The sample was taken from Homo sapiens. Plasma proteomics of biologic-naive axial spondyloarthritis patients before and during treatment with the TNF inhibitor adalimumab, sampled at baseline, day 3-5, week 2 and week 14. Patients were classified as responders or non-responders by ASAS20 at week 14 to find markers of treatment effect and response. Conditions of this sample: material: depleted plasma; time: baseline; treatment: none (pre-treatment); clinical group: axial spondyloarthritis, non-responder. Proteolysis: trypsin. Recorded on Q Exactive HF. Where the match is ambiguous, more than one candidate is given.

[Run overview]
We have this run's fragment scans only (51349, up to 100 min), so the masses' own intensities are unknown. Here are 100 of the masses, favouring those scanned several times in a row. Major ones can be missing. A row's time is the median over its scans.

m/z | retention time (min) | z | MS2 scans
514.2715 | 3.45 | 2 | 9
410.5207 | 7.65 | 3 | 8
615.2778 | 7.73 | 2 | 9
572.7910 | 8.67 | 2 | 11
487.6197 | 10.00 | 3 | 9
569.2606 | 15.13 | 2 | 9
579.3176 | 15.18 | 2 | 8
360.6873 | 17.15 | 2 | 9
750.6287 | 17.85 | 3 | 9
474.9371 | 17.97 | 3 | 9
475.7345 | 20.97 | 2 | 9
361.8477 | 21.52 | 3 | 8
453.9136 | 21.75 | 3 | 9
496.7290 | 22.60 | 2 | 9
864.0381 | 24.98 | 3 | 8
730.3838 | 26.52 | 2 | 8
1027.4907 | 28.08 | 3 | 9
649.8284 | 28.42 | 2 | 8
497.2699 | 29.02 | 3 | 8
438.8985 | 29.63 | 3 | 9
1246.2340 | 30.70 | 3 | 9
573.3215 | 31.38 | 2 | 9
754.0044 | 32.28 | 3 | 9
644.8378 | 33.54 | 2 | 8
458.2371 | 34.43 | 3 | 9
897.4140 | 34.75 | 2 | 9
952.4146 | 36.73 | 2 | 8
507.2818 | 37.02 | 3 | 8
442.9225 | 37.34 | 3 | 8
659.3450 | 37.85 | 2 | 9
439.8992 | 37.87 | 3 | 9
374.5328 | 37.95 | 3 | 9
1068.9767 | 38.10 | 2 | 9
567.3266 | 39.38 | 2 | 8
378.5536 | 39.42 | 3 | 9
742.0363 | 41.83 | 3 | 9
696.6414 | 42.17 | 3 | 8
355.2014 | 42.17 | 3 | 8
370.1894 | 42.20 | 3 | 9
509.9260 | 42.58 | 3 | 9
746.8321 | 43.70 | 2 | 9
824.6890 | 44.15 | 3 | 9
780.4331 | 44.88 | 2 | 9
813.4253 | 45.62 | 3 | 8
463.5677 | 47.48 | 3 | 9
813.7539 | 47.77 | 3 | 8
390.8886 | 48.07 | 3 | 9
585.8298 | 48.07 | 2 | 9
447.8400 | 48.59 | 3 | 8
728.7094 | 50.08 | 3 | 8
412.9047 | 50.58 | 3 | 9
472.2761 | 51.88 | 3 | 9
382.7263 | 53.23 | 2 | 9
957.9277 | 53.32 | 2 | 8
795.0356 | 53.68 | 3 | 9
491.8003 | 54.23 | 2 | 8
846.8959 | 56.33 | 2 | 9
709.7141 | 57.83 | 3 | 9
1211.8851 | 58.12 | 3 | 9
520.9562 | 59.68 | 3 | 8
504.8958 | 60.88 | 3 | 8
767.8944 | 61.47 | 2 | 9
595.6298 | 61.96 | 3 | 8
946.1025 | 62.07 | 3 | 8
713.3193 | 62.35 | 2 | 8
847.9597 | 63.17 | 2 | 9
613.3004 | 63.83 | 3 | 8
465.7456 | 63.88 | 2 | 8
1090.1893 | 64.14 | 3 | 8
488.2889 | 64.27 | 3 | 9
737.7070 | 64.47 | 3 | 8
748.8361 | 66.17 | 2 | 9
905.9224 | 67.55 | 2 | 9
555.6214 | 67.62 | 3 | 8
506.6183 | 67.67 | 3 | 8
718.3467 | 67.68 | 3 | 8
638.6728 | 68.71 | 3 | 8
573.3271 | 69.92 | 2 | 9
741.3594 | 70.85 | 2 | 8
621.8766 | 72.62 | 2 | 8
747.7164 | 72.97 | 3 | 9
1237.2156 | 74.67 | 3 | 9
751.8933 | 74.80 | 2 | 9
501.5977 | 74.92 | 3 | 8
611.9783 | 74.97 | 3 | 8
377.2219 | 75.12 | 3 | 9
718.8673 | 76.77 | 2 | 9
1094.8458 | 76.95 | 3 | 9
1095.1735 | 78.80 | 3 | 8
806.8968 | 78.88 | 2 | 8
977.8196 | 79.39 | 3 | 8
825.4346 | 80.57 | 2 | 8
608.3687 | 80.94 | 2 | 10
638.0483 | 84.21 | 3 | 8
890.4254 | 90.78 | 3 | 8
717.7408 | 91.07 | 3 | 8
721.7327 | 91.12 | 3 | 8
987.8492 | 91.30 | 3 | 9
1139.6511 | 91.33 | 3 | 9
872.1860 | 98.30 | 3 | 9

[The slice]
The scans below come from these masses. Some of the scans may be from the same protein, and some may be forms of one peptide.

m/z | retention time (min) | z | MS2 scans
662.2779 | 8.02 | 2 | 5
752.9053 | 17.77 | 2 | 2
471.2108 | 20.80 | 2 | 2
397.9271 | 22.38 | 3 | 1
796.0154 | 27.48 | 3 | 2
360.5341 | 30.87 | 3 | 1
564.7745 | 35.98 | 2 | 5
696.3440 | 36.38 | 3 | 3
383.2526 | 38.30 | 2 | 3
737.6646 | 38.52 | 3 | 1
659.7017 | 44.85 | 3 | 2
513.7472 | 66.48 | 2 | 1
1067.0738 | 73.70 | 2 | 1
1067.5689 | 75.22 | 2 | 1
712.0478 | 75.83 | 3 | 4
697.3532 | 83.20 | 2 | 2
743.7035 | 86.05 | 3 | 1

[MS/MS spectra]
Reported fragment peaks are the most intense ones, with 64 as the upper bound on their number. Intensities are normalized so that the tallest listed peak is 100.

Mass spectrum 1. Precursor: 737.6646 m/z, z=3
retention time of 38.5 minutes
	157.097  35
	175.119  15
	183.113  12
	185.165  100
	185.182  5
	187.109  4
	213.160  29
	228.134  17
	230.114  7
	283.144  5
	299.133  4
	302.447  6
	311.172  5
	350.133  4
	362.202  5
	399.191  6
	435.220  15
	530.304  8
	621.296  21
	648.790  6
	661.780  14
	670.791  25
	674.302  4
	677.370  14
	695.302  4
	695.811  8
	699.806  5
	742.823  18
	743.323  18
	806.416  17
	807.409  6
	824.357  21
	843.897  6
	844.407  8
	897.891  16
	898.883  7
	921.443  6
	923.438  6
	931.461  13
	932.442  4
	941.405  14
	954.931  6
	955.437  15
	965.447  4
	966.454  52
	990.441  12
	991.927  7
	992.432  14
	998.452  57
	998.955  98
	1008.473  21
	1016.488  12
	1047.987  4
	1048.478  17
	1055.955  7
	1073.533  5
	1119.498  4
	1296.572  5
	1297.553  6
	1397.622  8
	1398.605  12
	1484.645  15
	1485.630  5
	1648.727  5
Candidate peptides:
1. VGATSFYSTC[Carbamidomethyl]QSN[Deamidated]GKWSNSK as its M+1 isotope, high
Protein: Complement C1s subcomponent (C1S, P09871)
Explained peaks: 435.220 = y4; 621.296 = y5 +W; 806.416 = y7 +GK; 921.443 = y8 +N[Deamidated]; 1008.473 = y9 +S; 1296.572 = y11 +C[Carbamidomethyl]Q; 648.790 = y11++; 1397.622 = y12 +T; 1484.645 = y13 +S; 742.823 = y13++; 824.357 = y14++ +Y; 897.891 = y15++ +F; 941.405 = y16++ +S; 991.927 = y17++ +T; 1055.955 = y19++ +GA; 157.097 = b2 +VG; 228.134 = b3 +A; 1119.498 = y10-NH3; 311.172 = b4-H2O; 230.114 = int(GAT); 743.323 = y13++ iso1; 992.432 = y17++ iso1

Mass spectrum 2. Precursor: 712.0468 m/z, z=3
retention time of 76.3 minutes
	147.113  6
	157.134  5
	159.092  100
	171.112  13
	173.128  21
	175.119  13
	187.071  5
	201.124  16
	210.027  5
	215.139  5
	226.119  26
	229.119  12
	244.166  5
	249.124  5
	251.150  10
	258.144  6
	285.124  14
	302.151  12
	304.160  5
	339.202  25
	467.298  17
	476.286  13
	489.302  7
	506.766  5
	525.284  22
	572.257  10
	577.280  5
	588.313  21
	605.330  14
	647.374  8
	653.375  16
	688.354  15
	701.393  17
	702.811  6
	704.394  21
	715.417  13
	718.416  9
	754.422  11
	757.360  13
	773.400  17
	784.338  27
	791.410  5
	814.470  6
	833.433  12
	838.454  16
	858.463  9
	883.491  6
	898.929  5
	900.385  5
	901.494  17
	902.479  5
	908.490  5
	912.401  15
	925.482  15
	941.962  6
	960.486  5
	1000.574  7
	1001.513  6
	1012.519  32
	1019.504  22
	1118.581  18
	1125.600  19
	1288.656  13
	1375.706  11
Candidate peptides:
1. ALKYEVQ[Deamidated]GEVFTKPQLWP, moderate
Protein: C-reactive protein (CRP, P02741), if the peptide is right
Explained peaks: 302.151 = y2 +WP; 476.286 = b4; 605.330 = b5 +E; 704.394 = b6 +V; 833.433 = b7 +Q[Deamidated]; 1019.504 = b9 +GE; 1118.581 = b10 +V; 525.284 = y4-H2O; 908.490 = b16-NH3++; 157.134 = a2; 339.202 = int(PQL); 467.298 = int(KPQL); 159.092 = W immonium

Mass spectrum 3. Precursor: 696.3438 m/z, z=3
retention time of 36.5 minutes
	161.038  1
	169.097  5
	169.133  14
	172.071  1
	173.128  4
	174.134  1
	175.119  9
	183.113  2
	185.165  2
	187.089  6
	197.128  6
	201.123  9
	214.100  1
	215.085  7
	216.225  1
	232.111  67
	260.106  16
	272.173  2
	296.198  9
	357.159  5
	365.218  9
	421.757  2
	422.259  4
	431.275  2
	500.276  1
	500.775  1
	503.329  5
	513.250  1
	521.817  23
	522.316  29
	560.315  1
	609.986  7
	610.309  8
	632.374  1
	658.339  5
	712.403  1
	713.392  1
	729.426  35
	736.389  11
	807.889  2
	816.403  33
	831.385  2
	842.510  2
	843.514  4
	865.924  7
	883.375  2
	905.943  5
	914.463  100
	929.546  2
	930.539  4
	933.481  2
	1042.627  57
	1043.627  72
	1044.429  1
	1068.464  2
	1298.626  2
Candidate peptides:
1. C[Carbamidomethyl]VPVC[Carbamidomethyl]GVPREPFEEKQR, very high
Protein: Complement C1s subcomponent (C1S, P09871)
Explained peaks: 175.119 = y1 +R; 431.275 = y3 +KQ; 560.315 = y4 +E; 933.481 = y7 +PFE; 658.339 = y10++ +PRE; 736.389 = y12++ +GV; 816.403 = y13++ +C[Carbamidomethyl]; 865.924 = y14++ +V; 914.463 = y15++ +P; 260.106 = b2 +C[Carbamidomethyl]V; 357.159 = b3 +P; 513.250 = b9++; 807.889 = y13-NH3++; 905.943 = y15-NH3++; 232.111 = a2; 169.133 = int(VP-CO); 197.128 = int(VP); 296.198 = int(VPV)

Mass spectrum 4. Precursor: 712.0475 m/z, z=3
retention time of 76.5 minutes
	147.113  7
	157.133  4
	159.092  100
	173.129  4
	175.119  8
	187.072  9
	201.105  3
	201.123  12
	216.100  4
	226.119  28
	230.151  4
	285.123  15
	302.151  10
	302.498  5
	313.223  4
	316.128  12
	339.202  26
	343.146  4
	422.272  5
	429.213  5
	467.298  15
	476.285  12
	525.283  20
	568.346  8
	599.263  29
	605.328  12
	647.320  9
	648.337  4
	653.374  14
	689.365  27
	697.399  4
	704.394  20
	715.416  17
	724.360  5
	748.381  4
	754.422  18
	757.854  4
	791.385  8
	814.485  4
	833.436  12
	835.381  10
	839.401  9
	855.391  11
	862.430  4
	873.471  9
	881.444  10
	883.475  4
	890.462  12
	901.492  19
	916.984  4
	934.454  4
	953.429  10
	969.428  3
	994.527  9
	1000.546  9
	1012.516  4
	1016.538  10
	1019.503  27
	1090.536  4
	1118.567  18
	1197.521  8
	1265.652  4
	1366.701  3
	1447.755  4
Candidate peptides:
1. ALKYEVQ[Deamidated]GEVFTKPQLWP, very high
Protein: C-reactive protein (CRP, P02741)
Explained peaks: 302.151 = y2 +WP; 1016.538 = y8; 313.223 = b3 +ALK; 476.285 = b4 +Y; 605.328 = b5 +E; 704.394 = b6 +V; 833.436 = b7 +Q[Deamidated]; 890.462 = b8 +G; 1019.503 = b9 +E; 1118.567 = b10 +V; 1265.652 = b11 +F; 1366.701 = b12 +T; 916.984 = b16++; 525.283 = y4-H2O; 157.133 = a2; 339.202 = int(PQL); 467.298 = int(KPQL); 159.092 = W immonium

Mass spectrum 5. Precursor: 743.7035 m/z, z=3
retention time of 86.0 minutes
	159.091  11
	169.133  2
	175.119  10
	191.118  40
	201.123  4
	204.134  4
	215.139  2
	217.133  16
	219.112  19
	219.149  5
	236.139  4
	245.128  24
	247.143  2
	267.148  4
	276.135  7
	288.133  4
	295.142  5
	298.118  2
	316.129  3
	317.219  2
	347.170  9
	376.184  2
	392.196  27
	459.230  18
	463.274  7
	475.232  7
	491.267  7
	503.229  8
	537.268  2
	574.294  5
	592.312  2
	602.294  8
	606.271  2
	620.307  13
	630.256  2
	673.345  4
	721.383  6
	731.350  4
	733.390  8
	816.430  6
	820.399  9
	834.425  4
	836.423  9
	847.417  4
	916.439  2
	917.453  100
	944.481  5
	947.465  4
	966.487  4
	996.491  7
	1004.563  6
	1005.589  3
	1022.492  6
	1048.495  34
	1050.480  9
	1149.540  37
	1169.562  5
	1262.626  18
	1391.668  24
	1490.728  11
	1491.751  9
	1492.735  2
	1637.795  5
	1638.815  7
Candidate peptides:
1. IHGTFHMQKTGNGSAVQ[Deamidated]TTGR, very low
Protein: Zinc finger protein 521 (ZNF521, Q96K83), if the peptide is right
Explained peaks: 175.119 = y1 +R; 733.390 = y7; 820.399 = y8 +S; 1048.495 = y11 +GNG; 1149.540 = y12 +T; 347.170 = b6++; 1391.668 = b13-H2O

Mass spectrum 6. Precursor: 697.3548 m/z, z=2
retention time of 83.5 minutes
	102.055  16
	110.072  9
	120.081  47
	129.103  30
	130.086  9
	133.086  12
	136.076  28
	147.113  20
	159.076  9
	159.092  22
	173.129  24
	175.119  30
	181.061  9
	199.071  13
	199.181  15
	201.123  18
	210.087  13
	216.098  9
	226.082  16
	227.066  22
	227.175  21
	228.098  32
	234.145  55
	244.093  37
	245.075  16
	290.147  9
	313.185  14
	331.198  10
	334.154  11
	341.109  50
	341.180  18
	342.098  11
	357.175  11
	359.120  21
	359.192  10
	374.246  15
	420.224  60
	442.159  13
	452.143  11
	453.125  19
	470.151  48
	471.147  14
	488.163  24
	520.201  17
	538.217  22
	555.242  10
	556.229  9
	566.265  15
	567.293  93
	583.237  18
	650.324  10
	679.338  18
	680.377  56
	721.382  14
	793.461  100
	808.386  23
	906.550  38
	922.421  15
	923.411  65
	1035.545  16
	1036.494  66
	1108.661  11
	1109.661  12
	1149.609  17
Candidate peptides:
1. Q[Deamidated]DNEILIFWSK, moderate
2. QDN[Deamidated]EILIFWSK, very low
Positional isomers that this scan does not fully resolve.
Protein: C-reactive protein (CRP, P02741)
Explained peaks, assuming the first: 147.113 = y1 +K; 234.145 = y2 +S; 420.224 = y3 +W; 567.293 = y4 +F; 680.377 = y5 +I; 793.461 = y6 +L; 906.550 = y7 +I; 245.075 = b2 +Q[Deamidated]D; 359.120 = b3 +N; 488.163 = b4 +E; 129.103 = y1-H2O; 130.086 = y1-NH3; 227.066 = b2-H2O; 341.109 = b3-H2O; 470.151 = b4-H2O; 583.237 = b5-H2O; 102.055 = a1; 199.181 = int(IL-CO); 216.098 = int(NE-CO); 226.082 = int(NE-H2O); 227.175 = int(IL); 244.093 = int(NE); 334.154 = int(FW); 357.175 = int(NEI); 374.246 = int(LIF); 120.081 = F immonium; 159.092 = W immonium

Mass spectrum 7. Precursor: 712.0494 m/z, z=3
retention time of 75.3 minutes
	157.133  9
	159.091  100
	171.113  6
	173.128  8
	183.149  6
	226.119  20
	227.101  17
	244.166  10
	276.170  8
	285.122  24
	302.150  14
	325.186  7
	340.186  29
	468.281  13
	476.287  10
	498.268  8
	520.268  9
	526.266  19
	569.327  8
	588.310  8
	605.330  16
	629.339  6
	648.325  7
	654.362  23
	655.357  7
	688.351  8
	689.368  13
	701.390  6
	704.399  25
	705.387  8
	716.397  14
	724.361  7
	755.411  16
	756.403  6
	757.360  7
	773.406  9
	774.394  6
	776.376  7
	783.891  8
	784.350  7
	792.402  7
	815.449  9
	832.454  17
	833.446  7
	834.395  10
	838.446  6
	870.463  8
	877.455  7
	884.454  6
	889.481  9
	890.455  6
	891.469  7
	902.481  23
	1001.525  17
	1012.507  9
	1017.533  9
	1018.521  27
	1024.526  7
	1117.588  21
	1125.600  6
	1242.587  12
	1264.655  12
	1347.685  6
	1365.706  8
Same precursor as scan 4. A modification may sit on another residue here, which would move the fragments between the two sites. Recurring here: scan 4's b4, b5, b6 and y2.
Candidate peptides:
1. ALKYEVQGEVFTKPQ[Deamidated]LWP, moderate
2. ALKYEVQGEVFTKPQLWP as its M+1 isotope, very low
Either deamidation, or the instrument picked a heavier isotope.
Protein: C-reactive protein (CRP, P02741)
Explained peaks, assuming the first: 302.150 = y2 +WP; 1017.533 = y8; 476.287 = b4; 605.330 = b5 +E; 704.399 = b6 +V; 832.454 = b7 +Q; 889.481 = b8 +G; 1018.521 = b9 +E; 1117.588 = b10 +V; 1264.655 = b11 +F; 1365.706 = b12 +T; 526.266 = y4-H2O; 756.403 = y13-H2O++; 1347.685 = b12-H2O; 1001.525 = b17-NH3++; 157.133 = a2; 227.101 = int(PQ[Deamidated]); 340.186 = int(PQ[Deamidated]L); 468.281 = int(KPQ[Deamidated]L); 159.091 = W immonium

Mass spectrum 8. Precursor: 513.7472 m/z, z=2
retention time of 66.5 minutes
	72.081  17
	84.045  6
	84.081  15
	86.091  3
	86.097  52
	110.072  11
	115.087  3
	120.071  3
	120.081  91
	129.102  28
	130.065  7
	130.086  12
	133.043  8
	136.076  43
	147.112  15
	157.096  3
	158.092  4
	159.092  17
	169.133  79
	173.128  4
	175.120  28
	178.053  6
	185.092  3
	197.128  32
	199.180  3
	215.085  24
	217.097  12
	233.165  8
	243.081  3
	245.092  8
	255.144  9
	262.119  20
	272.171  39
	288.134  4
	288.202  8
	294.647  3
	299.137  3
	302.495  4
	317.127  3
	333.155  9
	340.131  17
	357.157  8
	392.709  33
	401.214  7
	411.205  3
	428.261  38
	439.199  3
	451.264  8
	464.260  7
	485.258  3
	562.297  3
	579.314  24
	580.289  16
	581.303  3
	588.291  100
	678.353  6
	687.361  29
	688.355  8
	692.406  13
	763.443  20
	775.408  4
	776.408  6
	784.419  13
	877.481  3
Candidate peptides:
1. C[Pyro-carbamidomethyl]VPVC[Carbamidomethyl]GVPR, moderate
Protein: Complement C1s subcomponent (C1S, P09871), if the peptide is right
Explained peaks: 175.120 = y1 +R; 272.171 = y2 +P; 428.261 = y4 +GV; 588.291 = y5 +C[Carbamidomethyl]; 294.647 = y5++; 687.361 = y6 +V; 784.419 = y7 +P; 392.709 = y7++; 243.081 = b2 +C[Pyro-carbamidomethyl]V; 340.131 = b3 +P; 439.199 = b4 +V; 158.092 = y1-NH3; 255.144 = y2-NH3; 215.085 = a2; 411.205 = a4; 317.127 = int(VC[Carbamidomethyl]G); 357.157 = int(PVC[Carbamidomethyl]); 72.081 = V immonium; 133.043 = C(cam) immonium

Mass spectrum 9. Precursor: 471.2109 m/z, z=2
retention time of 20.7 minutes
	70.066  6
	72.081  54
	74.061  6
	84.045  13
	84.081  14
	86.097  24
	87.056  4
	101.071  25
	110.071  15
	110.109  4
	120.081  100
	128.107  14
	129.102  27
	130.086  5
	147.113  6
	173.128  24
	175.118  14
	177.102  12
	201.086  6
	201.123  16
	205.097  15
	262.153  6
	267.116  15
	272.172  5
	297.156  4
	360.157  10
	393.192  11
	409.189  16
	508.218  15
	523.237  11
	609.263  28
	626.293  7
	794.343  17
Candidate peptides:
1. FGQTDMSR, very high
Protein: C-reactive protein (CRP, P02741)
Explained peaks: 175.118 = y1 +R; 262.153 = y2 +S; 393.192 = y3 +M; 508.218 = y4 +D; 609.263 = y5 +T; 794.343 = y7 +GQ; 205.097 = b2 +FG; 360.157 = y6-H2O++; 177.102 = a2; 74.061 = T immonium; 84.045 = Q-NH3 immonium; 101.071 = Q immonium; 120.081 = F immonium

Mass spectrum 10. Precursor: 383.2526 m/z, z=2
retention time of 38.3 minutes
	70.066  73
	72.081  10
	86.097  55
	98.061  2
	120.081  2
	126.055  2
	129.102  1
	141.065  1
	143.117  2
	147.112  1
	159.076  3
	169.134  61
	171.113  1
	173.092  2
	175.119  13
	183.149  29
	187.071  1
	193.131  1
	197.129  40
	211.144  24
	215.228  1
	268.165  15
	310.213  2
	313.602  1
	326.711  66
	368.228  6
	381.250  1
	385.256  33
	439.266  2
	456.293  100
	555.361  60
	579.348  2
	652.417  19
Candidate peptides:
1. LPVAPLR, very high
Protein: Complement C1s subcomponent (C1S, P09871)
Explained peaks: 175.119 = y1 +R; 385.256 = y3 +PL; 456.293 = y4 +A; 555.361 = y5 +V; 652.417 = y6 +P; 326.711 = y6++; 211.144 = b2 +LP; 310.213 = b3 +V; 381.250 = b4 +A; 368.228 = y3-NH3; 439.266 = y4-NH3; 193.131 = b2-H2O; 183.149 = a2; 143.117 = int(VA-CO); 169.134 = int(PV-CO); 171.113 = int(VA); 197.129 = int(PV); 268.165 = int(PVA); 70.066 = P immonium; 72.081 = V immonium; 86.097 = L/I immonium

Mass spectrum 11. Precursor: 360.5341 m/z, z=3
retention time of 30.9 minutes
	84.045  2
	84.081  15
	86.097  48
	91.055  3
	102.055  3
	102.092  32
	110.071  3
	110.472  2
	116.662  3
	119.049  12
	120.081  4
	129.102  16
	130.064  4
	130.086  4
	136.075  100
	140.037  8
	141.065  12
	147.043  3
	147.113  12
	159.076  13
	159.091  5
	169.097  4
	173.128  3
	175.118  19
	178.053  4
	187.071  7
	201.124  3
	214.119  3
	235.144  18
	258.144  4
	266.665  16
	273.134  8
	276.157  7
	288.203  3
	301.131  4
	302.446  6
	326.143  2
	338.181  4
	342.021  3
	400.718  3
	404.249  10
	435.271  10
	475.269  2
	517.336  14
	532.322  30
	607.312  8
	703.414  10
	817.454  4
Candidate peptides:
1. YVNWIKEK, very high
Protein: Coagulation factor IX (F9, P00740)
Explained peaks: 147.113 = y1 +K; 276.157 = y2 +E; 404.249 = y3 +K; 517.336 = y4 +I; 703.414 = y5 +W; 817.454 = y6 +N; 129.102 = y1-H2O; 130.086 = y1-NH3; 258.144 = y2-H2O; 400.718 = y6-NH3++; 235.144 = a2; 214.119 = int(VN); 273.134 = int(NW-CO); 301.131 = int(NW); 84.045 = E-H2O immonium; 84.081 = K-NH3 immonium; 86.097 = L/I immonium; 102.055 = E immonium; 136.075 = Y immonium; 159.091 = W immonium

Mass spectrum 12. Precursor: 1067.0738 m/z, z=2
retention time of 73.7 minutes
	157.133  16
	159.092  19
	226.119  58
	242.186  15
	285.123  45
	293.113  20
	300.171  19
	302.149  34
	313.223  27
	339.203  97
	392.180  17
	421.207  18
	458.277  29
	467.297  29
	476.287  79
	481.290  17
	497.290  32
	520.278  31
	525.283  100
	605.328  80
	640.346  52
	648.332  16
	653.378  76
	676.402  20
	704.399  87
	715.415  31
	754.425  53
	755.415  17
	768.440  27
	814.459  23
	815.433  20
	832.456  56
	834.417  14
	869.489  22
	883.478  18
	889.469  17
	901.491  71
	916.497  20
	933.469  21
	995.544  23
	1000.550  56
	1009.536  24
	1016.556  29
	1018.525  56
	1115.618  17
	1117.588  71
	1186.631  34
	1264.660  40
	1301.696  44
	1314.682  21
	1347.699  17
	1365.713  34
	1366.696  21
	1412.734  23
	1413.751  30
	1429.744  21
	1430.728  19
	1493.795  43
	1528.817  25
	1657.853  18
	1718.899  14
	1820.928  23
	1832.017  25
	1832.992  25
Against scan 4, the neutral mass is about 0.99 Da lighter. The peaks in common include that scan's b3, b4, b5, b6, y2 and y8. Shifted by that mass: that scan's b7 to 832.456, b8 to 889.469, b9 to 1018.525, b10 to 1117.588, b11 to 1264.660.
Candidate peptides:
1. ALKYEVQGEVFTKPQLWP, very high
Protein: C-reactive protein (CRP, P02741)
Explained peaks: 302.149 = y2 +WP; 640.346 = y5 +PQL; 768.440 = y6 +K; 869.489 = y7 +T; 1016.556 = y8 +F; 1115.618 = y9 +V; 1301.696 = y11 +GE; 1429.744 = y12 +Q; 1528.817 = y13 +V; 1657.853 = y14 +E; 1820.928 = y15 +Y; 313.223 = b3 +ALK; 476.287 = b4 +Y; 605.328 = b5 +E; 704.399 = b6 +V; 832.456 = b7 +Q; 889.469 = b8 +G; 1018.525 = b9 +E; 1117.588 = b10 +V; 1264.660 = b11 +F; 1365.713 = b12 +T; 1493.795 = b13 +K; 1718.899 = b15 +PQ; 1832.017 = b16 +L; 916.497 = b16++; 1009.536 = b17++ +W; 525.283 = y4-H2O; 1412.734 = y12-NH3; 458.277 = b4-H2O; 815.433 = b7-NH3; 1347.699 = b12-H2O; 1000.550 = b17-H2O++; 157.133 = a2; 676.402 = a6; 226.119 = int(PQ); 242.186 = int(LK); 293.113 = int(YE); 300.171 = int(LW); 339.203 = int(PQL); 392.180 = int(YEV); 421.207 = int(KYE); 467.297 = int(KPQL); 520.278 = int(KYEV); 159.092 = W immonium

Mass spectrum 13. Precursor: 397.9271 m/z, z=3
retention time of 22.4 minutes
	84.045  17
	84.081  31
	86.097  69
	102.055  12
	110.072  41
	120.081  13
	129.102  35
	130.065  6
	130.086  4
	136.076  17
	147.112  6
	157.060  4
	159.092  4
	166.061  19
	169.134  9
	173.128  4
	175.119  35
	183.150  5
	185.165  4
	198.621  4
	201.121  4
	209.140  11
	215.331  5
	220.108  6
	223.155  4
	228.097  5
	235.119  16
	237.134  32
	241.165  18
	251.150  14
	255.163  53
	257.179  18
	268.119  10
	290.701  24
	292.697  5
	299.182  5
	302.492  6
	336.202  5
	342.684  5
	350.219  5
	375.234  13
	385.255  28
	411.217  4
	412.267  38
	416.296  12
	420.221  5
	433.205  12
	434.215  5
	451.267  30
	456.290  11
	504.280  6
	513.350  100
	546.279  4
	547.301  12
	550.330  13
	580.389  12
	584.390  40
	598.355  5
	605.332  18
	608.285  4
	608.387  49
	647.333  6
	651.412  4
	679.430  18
Candidate peptides:
1. AARLPVAPLRK, very high
Protein: Complement C1s subcomponent (C1S, P09871)
Explained peaks: 147.112 = y1 +K; 416.296 = y3 +LR; 513.350 = y4 +P; 257.179 = y4++; 584.390 = y5 +A; 292.697 = y5++; 299.182 = b3 +AAR; 412.267 = b4 +L; 255.163 = b5++ +P; 608.387 = b6 +V; 679.430 = b7 +A; 129.102 = y1-H2O; 130.086 = y1-NH3; 580.389 = a6; 84.081 = K-NH3 immonium; 86.097 = L/I immonium

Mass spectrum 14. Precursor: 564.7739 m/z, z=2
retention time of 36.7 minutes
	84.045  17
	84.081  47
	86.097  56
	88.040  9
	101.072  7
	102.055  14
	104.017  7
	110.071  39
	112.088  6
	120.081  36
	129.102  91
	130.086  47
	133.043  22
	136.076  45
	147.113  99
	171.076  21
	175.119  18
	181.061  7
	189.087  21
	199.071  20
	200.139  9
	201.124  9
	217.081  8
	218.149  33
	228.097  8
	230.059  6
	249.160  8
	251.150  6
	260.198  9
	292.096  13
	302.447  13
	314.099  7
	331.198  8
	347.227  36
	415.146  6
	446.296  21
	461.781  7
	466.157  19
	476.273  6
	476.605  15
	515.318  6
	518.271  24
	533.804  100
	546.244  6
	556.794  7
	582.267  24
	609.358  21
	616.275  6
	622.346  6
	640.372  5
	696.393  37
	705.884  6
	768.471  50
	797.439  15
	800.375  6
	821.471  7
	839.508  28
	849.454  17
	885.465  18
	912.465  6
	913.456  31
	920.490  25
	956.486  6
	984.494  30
Candidate peptides:
1. ESDTSYVSLK, very high
Protein: C-reactive protein (CRP, P02741)
Explained peaks: 147.113 = y1 +K; 260.198 = y2 +L; 347.227 = y3 +S; 446.296 = y4 +V; 609.358 = y5 +Y; 696.393 = y6 +S; 797.439 = y7 +T; 912.465 = y8 +D; 217.081 = b2 +ES; 129.102 = y1-H2O; 130.086 = y1-NH3; 199.071 = b2-H2O; 314.099 = b3-H2O; 415.146 = b4-H2O; 102.055 = a1; 189.087 = a2; 84.045 = E-H2O immonium; 84.081 = K-NH3 immonium; 86.097 = L/I immonium; 88.040 = D immonium; 136.076 = Y immonium

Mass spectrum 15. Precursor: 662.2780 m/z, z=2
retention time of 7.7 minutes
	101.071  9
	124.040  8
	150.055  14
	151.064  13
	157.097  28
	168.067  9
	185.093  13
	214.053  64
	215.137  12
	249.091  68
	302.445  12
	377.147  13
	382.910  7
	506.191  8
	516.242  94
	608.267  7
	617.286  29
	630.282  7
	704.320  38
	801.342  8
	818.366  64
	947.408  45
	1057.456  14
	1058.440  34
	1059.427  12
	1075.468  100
Candidate peptides:
1. TM[Oxidation]QENSTPRED, very high
Protein: Complement C1s subcomponent (C1S, P09871)
Explained peaks: 516.242 = y4; 617.286 = y5 +T; 704.320 = y6 +S; 818.366 = y7 +N; 947.408 = y8 +E; 1075.468 = y9 +Q; 249.091 = b2 +TM[Oxidation]; 377.147 = b3 +Q; 506.191 = b4 +E; 801.342 = y7-NH3; 1057.456 = y9-H2O; 1058.440 = y9-NH3; 185.093 = b2-CH4SO; 630.282 = precursor-CH4SO++; 101.071 = Q immonium

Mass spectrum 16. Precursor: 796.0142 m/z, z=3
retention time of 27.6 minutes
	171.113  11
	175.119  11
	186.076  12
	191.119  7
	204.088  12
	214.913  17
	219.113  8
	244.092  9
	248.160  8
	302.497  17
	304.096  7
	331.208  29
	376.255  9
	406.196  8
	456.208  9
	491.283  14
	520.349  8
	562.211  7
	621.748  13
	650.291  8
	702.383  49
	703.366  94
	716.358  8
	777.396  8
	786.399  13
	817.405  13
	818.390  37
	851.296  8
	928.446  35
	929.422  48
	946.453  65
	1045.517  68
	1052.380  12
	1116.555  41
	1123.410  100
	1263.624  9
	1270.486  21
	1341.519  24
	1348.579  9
Candidate peptides:
1. GMDSC[Carbamidomethyl]KGDSGGAFAVQDPN[Deamidated]DKTK, high
Protein: Complement C1s subcomponent (C1S, P09871)
Explained peaks: 248.160 = y2 +TK; 376.255 = y3 +K; 491.283 = y4 +D; 703.366 = y6 +PN[Deamidated]; 818.390 = y7 +D; 946.453 = y8 +Q; 1045.517 = y9 +V; 1116.555 = y10 +A; 1263.624 = y11 +F; 304.096 = b3 +GMD; 851.296 = b8; 1052.380 = b11 +SGG; 1123.410 = b12 +A; 562.211 = b12++; 1270.486 = b13 +F; 1341.519 = b14 +A; 928.446 = y8-H2O; 929.422 = y8-NH3; 171.113 = int(AV); 191.119 = int(AF-CO); 219.113 = int(AF); 244.092 = int(QD); 456.208 = int(PN[Deamidated]DK)

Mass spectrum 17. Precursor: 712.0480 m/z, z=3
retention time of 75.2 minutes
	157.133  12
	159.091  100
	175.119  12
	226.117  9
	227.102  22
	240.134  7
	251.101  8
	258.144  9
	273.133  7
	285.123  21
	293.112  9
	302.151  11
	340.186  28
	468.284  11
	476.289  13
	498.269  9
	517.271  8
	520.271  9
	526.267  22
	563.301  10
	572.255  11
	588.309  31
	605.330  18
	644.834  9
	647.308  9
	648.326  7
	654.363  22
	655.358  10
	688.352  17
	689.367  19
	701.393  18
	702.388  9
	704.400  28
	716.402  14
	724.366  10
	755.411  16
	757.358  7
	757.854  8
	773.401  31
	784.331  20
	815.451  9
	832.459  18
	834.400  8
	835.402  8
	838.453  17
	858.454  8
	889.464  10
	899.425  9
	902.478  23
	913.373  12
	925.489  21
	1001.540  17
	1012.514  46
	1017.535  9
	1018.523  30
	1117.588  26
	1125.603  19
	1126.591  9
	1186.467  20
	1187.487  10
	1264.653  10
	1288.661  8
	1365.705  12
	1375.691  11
Same precursor as scan 4. A modification may sit on another residue here, which would move the fragments between the two sites. Recurring here: scan 4's b4, b5, b6 and y2.
Candidate peptides:
1. ALKYEVQGEVFTKPQ[Deamidated]LWP, moderate
2. ALKYEVQGEVFTKPQLWP as its M+1 isotope, very low
Either deamidation, or the instrument picked a heavier isotope.
Protein: C-reactive protein (CRP, P02741), if the peptide is right
Explained peaks, assuming the first: 302.151 = y2 +WP; 1017.535 = y8; 476.289 = b4; 605.330 = b5 +E; 704.400 = b6 +V; 832.459 = b7 +Q; 1018.523 = b9 +GE; 1117.588 = b10 +V; 1264.653 = b11 +F; 1365.705 = b12 +T; 526.267 = y4-H2O; 588.309 = b5-NH3; 157.133 = a2; 340.186 = int(PQ[Deamidated]L); 468.284 = int(KPQ[Deamidated]L); 159.091 = W immonium

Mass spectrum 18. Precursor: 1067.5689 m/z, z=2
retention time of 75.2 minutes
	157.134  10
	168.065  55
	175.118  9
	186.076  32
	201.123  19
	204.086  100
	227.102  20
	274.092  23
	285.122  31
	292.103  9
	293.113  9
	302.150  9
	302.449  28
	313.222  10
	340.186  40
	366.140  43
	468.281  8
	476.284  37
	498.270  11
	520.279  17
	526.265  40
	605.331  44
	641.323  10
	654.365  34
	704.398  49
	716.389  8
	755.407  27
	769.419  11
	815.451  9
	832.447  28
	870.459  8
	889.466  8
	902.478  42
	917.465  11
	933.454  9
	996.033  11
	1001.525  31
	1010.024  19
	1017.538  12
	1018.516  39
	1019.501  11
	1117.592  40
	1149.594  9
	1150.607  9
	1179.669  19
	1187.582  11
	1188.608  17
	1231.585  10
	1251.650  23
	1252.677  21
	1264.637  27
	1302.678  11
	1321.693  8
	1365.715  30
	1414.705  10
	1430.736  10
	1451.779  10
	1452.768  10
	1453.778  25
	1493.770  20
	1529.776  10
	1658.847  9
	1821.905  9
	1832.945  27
Same neutral mass as scan 4, at another charge. A modification may sit on another residue here, which would move the fragments between the two sites. The peaks in common include scan 4's b3, b4, b5, b6 and y2.
Candidate peptides:
1. ALKYEVQGEVFTKPQ[Deamidated]LWP, high
Protein: C-reactive protein (CRP, P02741)
Explained peaks: 302.150 = y2 +WP; 641.323 = y5 +PQ[Deamidated]L; 769.419 = y6 +K; 870.459 = y7 +T; 1017.538 = y8 +F; 1302.678 = y11 +GEV; 1430.736 = y12 +Q; 1529.776 = y13 +V; 1658.847 = y14 +E; 1821.905 = y15 +Y; 313.222 = b3 +ALK; 476.284 = b4 +Y; 605.331 = b5 +E; 704.398 = b6 +V; 832.447 = b7 +Q; 889.466 = b8 +G; 1018.516 = b9 +E; 1117.592 = b10 +V; 1264.637 = b11 +F; 1365.715 = b12 +T; 1832.945 = b16; 1010.024 = b17++ +W; 526.265 = y4-H2O; 1001.525 = b17-NH3++; 157.134 = a2; 340.186 = int(PQ[Deamidated]L); 468.281 = int(KPQ[Deamidated]L)

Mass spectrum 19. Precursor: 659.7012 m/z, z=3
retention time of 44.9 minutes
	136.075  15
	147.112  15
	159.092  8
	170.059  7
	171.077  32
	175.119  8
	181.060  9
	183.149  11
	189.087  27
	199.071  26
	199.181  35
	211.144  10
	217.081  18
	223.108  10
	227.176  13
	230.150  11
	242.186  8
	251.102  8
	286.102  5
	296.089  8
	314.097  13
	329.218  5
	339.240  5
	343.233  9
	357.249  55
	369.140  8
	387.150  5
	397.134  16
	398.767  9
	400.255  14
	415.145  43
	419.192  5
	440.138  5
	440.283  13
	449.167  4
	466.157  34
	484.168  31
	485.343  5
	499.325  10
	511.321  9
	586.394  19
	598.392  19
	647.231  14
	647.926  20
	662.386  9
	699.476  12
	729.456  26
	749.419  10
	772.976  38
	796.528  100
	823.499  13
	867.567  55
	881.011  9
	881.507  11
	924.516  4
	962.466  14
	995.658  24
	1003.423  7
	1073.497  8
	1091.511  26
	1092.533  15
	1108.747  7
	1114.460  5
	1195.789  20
Relative to scan 14, the neutral mass is about 848.55 Da heavier. Shared peaks include scan 14's b2 and y1. Moved by the same mass: that scan's y2 to 1108.747 (y10 here), y3 to 1195.789 (y11 here).
Candidate peptides:
1. ESDTSYVSLKAPLTKPLK, very high
Protein: C-reactive protein (CRP, P02741)
Explained peaks: 147.112 = y1 +K; 357.249 = y3 +PL; 485.343 = y4 +K; 586.394 = y5 +T; 699.476 = y6 +L; 796.528 = y7 +P; 398.767 = y7++; 867.567 = y8 +A; 995.658 = y9 +K; 1108.747 = y10 +L; 1195.789 = y11 +S; 598.392 = y11++; 647.926 = y12++ +V; 729.456 = y13++ +Y; 772.976 = y14++ +S; 823.499 = y15++ +T; 881.011 = y16++ +D; 924.516 = y17++ +S; 217.081 = b2 +ES; 242.186 = y2-H2O; 339.240 = y3-H2O; 199.071 = b2-H2O; 314.097 = b3-H2O; 415.145 = b4-H2O; 1092.533 = b10-H2O; 189.087 = a2; 183.149 = int(PL-CO); 211.144 = int(PL); 223.108 = int(SY-CO); 230.150 = int(TK); 251.102 = int(SY); 329.218 = int(SLK); 343.233 = int(LTK); 400.255 = int(SLKA); 136.075 = Y immonium; 881.507 = y16++ iso1

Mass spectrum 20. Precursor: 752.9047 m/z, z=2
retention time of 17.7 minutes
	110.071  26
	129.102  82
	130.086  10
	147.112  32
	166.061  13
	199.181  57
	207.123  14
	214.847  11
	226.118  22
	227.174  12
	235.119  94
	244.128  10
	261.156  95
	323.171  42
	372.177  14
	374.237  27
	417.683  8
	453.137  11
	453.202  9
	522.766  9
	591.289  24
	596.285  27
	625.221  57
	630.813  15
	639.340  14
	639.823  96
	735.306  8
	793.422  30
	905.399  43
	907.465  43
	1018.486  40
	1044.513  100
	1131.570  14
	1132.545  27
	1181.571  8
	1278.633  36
Candidate peptides:
1. IIPHHNYNAAINK, very high
Protein: Coagulation factor IX (F9, P00740)
Explained peaks: 147.112 = y1 +K; 261.156 = y2 +N; 374.237 = y3 +I; 793.422 = y7; 907.465 = y8 +N; 1044.513 = y9 +H; 522.766 = y9++; 1181.571 = y10 +H; 591.289 = y10++; 1278.633 = y11 +P; 639.823 = y11++; 227.174 = b2 +II; 1131.570 = b10; 129.102 = y1-H2O; 130.086 = y1-NH3; 244.128 = y2-NH3; 199.181 = a2; 207.123 = int(PH-CO); 235.119 = int(PH); 372.177 = int(PHH); 110.071 = H immonium

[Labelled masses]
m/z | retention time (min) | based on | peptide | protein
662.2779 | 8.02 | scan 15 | TM[Oxidation]QENSTPRED | C1S
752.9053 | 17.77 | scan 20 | IIPHHNYNAAINK | F9
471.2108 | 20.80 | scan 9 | FGQTDMSR | CRP
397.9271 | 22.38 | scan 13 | AARLPVAPLRK | C1S
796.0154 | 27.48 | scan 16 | GMDSC[Carbamidomethyl]KGDSGGAFAVQDPN[Deamidated]DKTK | C1S
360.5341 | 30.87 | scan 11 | YVNWIKEK | F9
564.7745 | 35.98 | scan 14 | ESDTSYVSLK | CRP
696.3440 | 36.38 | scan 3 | C[Carbamidomethyl]VPVC[Carbamidomethyl]GVPREPFEEKQR | C1S
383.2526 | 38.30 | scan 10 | LPVAPLR | C1S
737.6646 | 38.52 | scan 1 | VGATSFYSTC[Carbamidomethyl]QSN[Deamidated]GKWSNSK as its M+1 isotope | C1S
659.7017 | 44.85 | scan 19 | ESDTSYVSLKAPLTKPLK | CRP
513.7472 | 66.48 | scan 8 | C[Pyro-carbamidomethyl]VPVC[Carbamidomethyl]GVPR (uncertain) | C1S, if the peptide is right
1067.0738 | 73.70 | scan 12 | ALKYEVQGEVFTKPQLWP | CRP
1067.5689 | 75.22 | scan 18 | ALKYEVQGEVFTKPQ[Deamidated]LWP | CRP
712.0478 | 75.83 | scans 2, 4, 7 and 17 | ALKYEVQ[Deamidated]GEVFTKPQLWP | CRP
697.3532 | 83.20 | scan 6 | Q[Deamidated]DNEILIFWSK (site uncertain) | CRP
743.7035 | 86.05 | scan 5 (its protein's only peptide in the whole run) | IHGTFHMQKTGNGSAVQ[Deamidated]TTGR (only a guess) | ZNF521, if the peptide is right (rests on one peptide)

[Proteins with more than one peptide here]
- Scans 1, 3, 10, 13, 15 and 16: 6 peptides of Complement C1s subcomponent (C1S, P09871). These scans cover residues 332-351, 421-437, 584-594, 624-646 and 678-688 of its 688 residues. Scan 8 may belong here too.
- Scans 4, 6, 7, 9, 12, 14, 18 and 19: 5 peptides of C-reactive protein (CRP, P02741). These scans cover residues 17-24, 32-49, 77-87 and 207-224 of its 224 residues. Scans 2 and 17 may belong here too.
- Scans 11 and 20: 2 peptides of Coagulation factor IX (F9, P00740). These scans cover residues 299-311 and 450-457 of its 461 residues.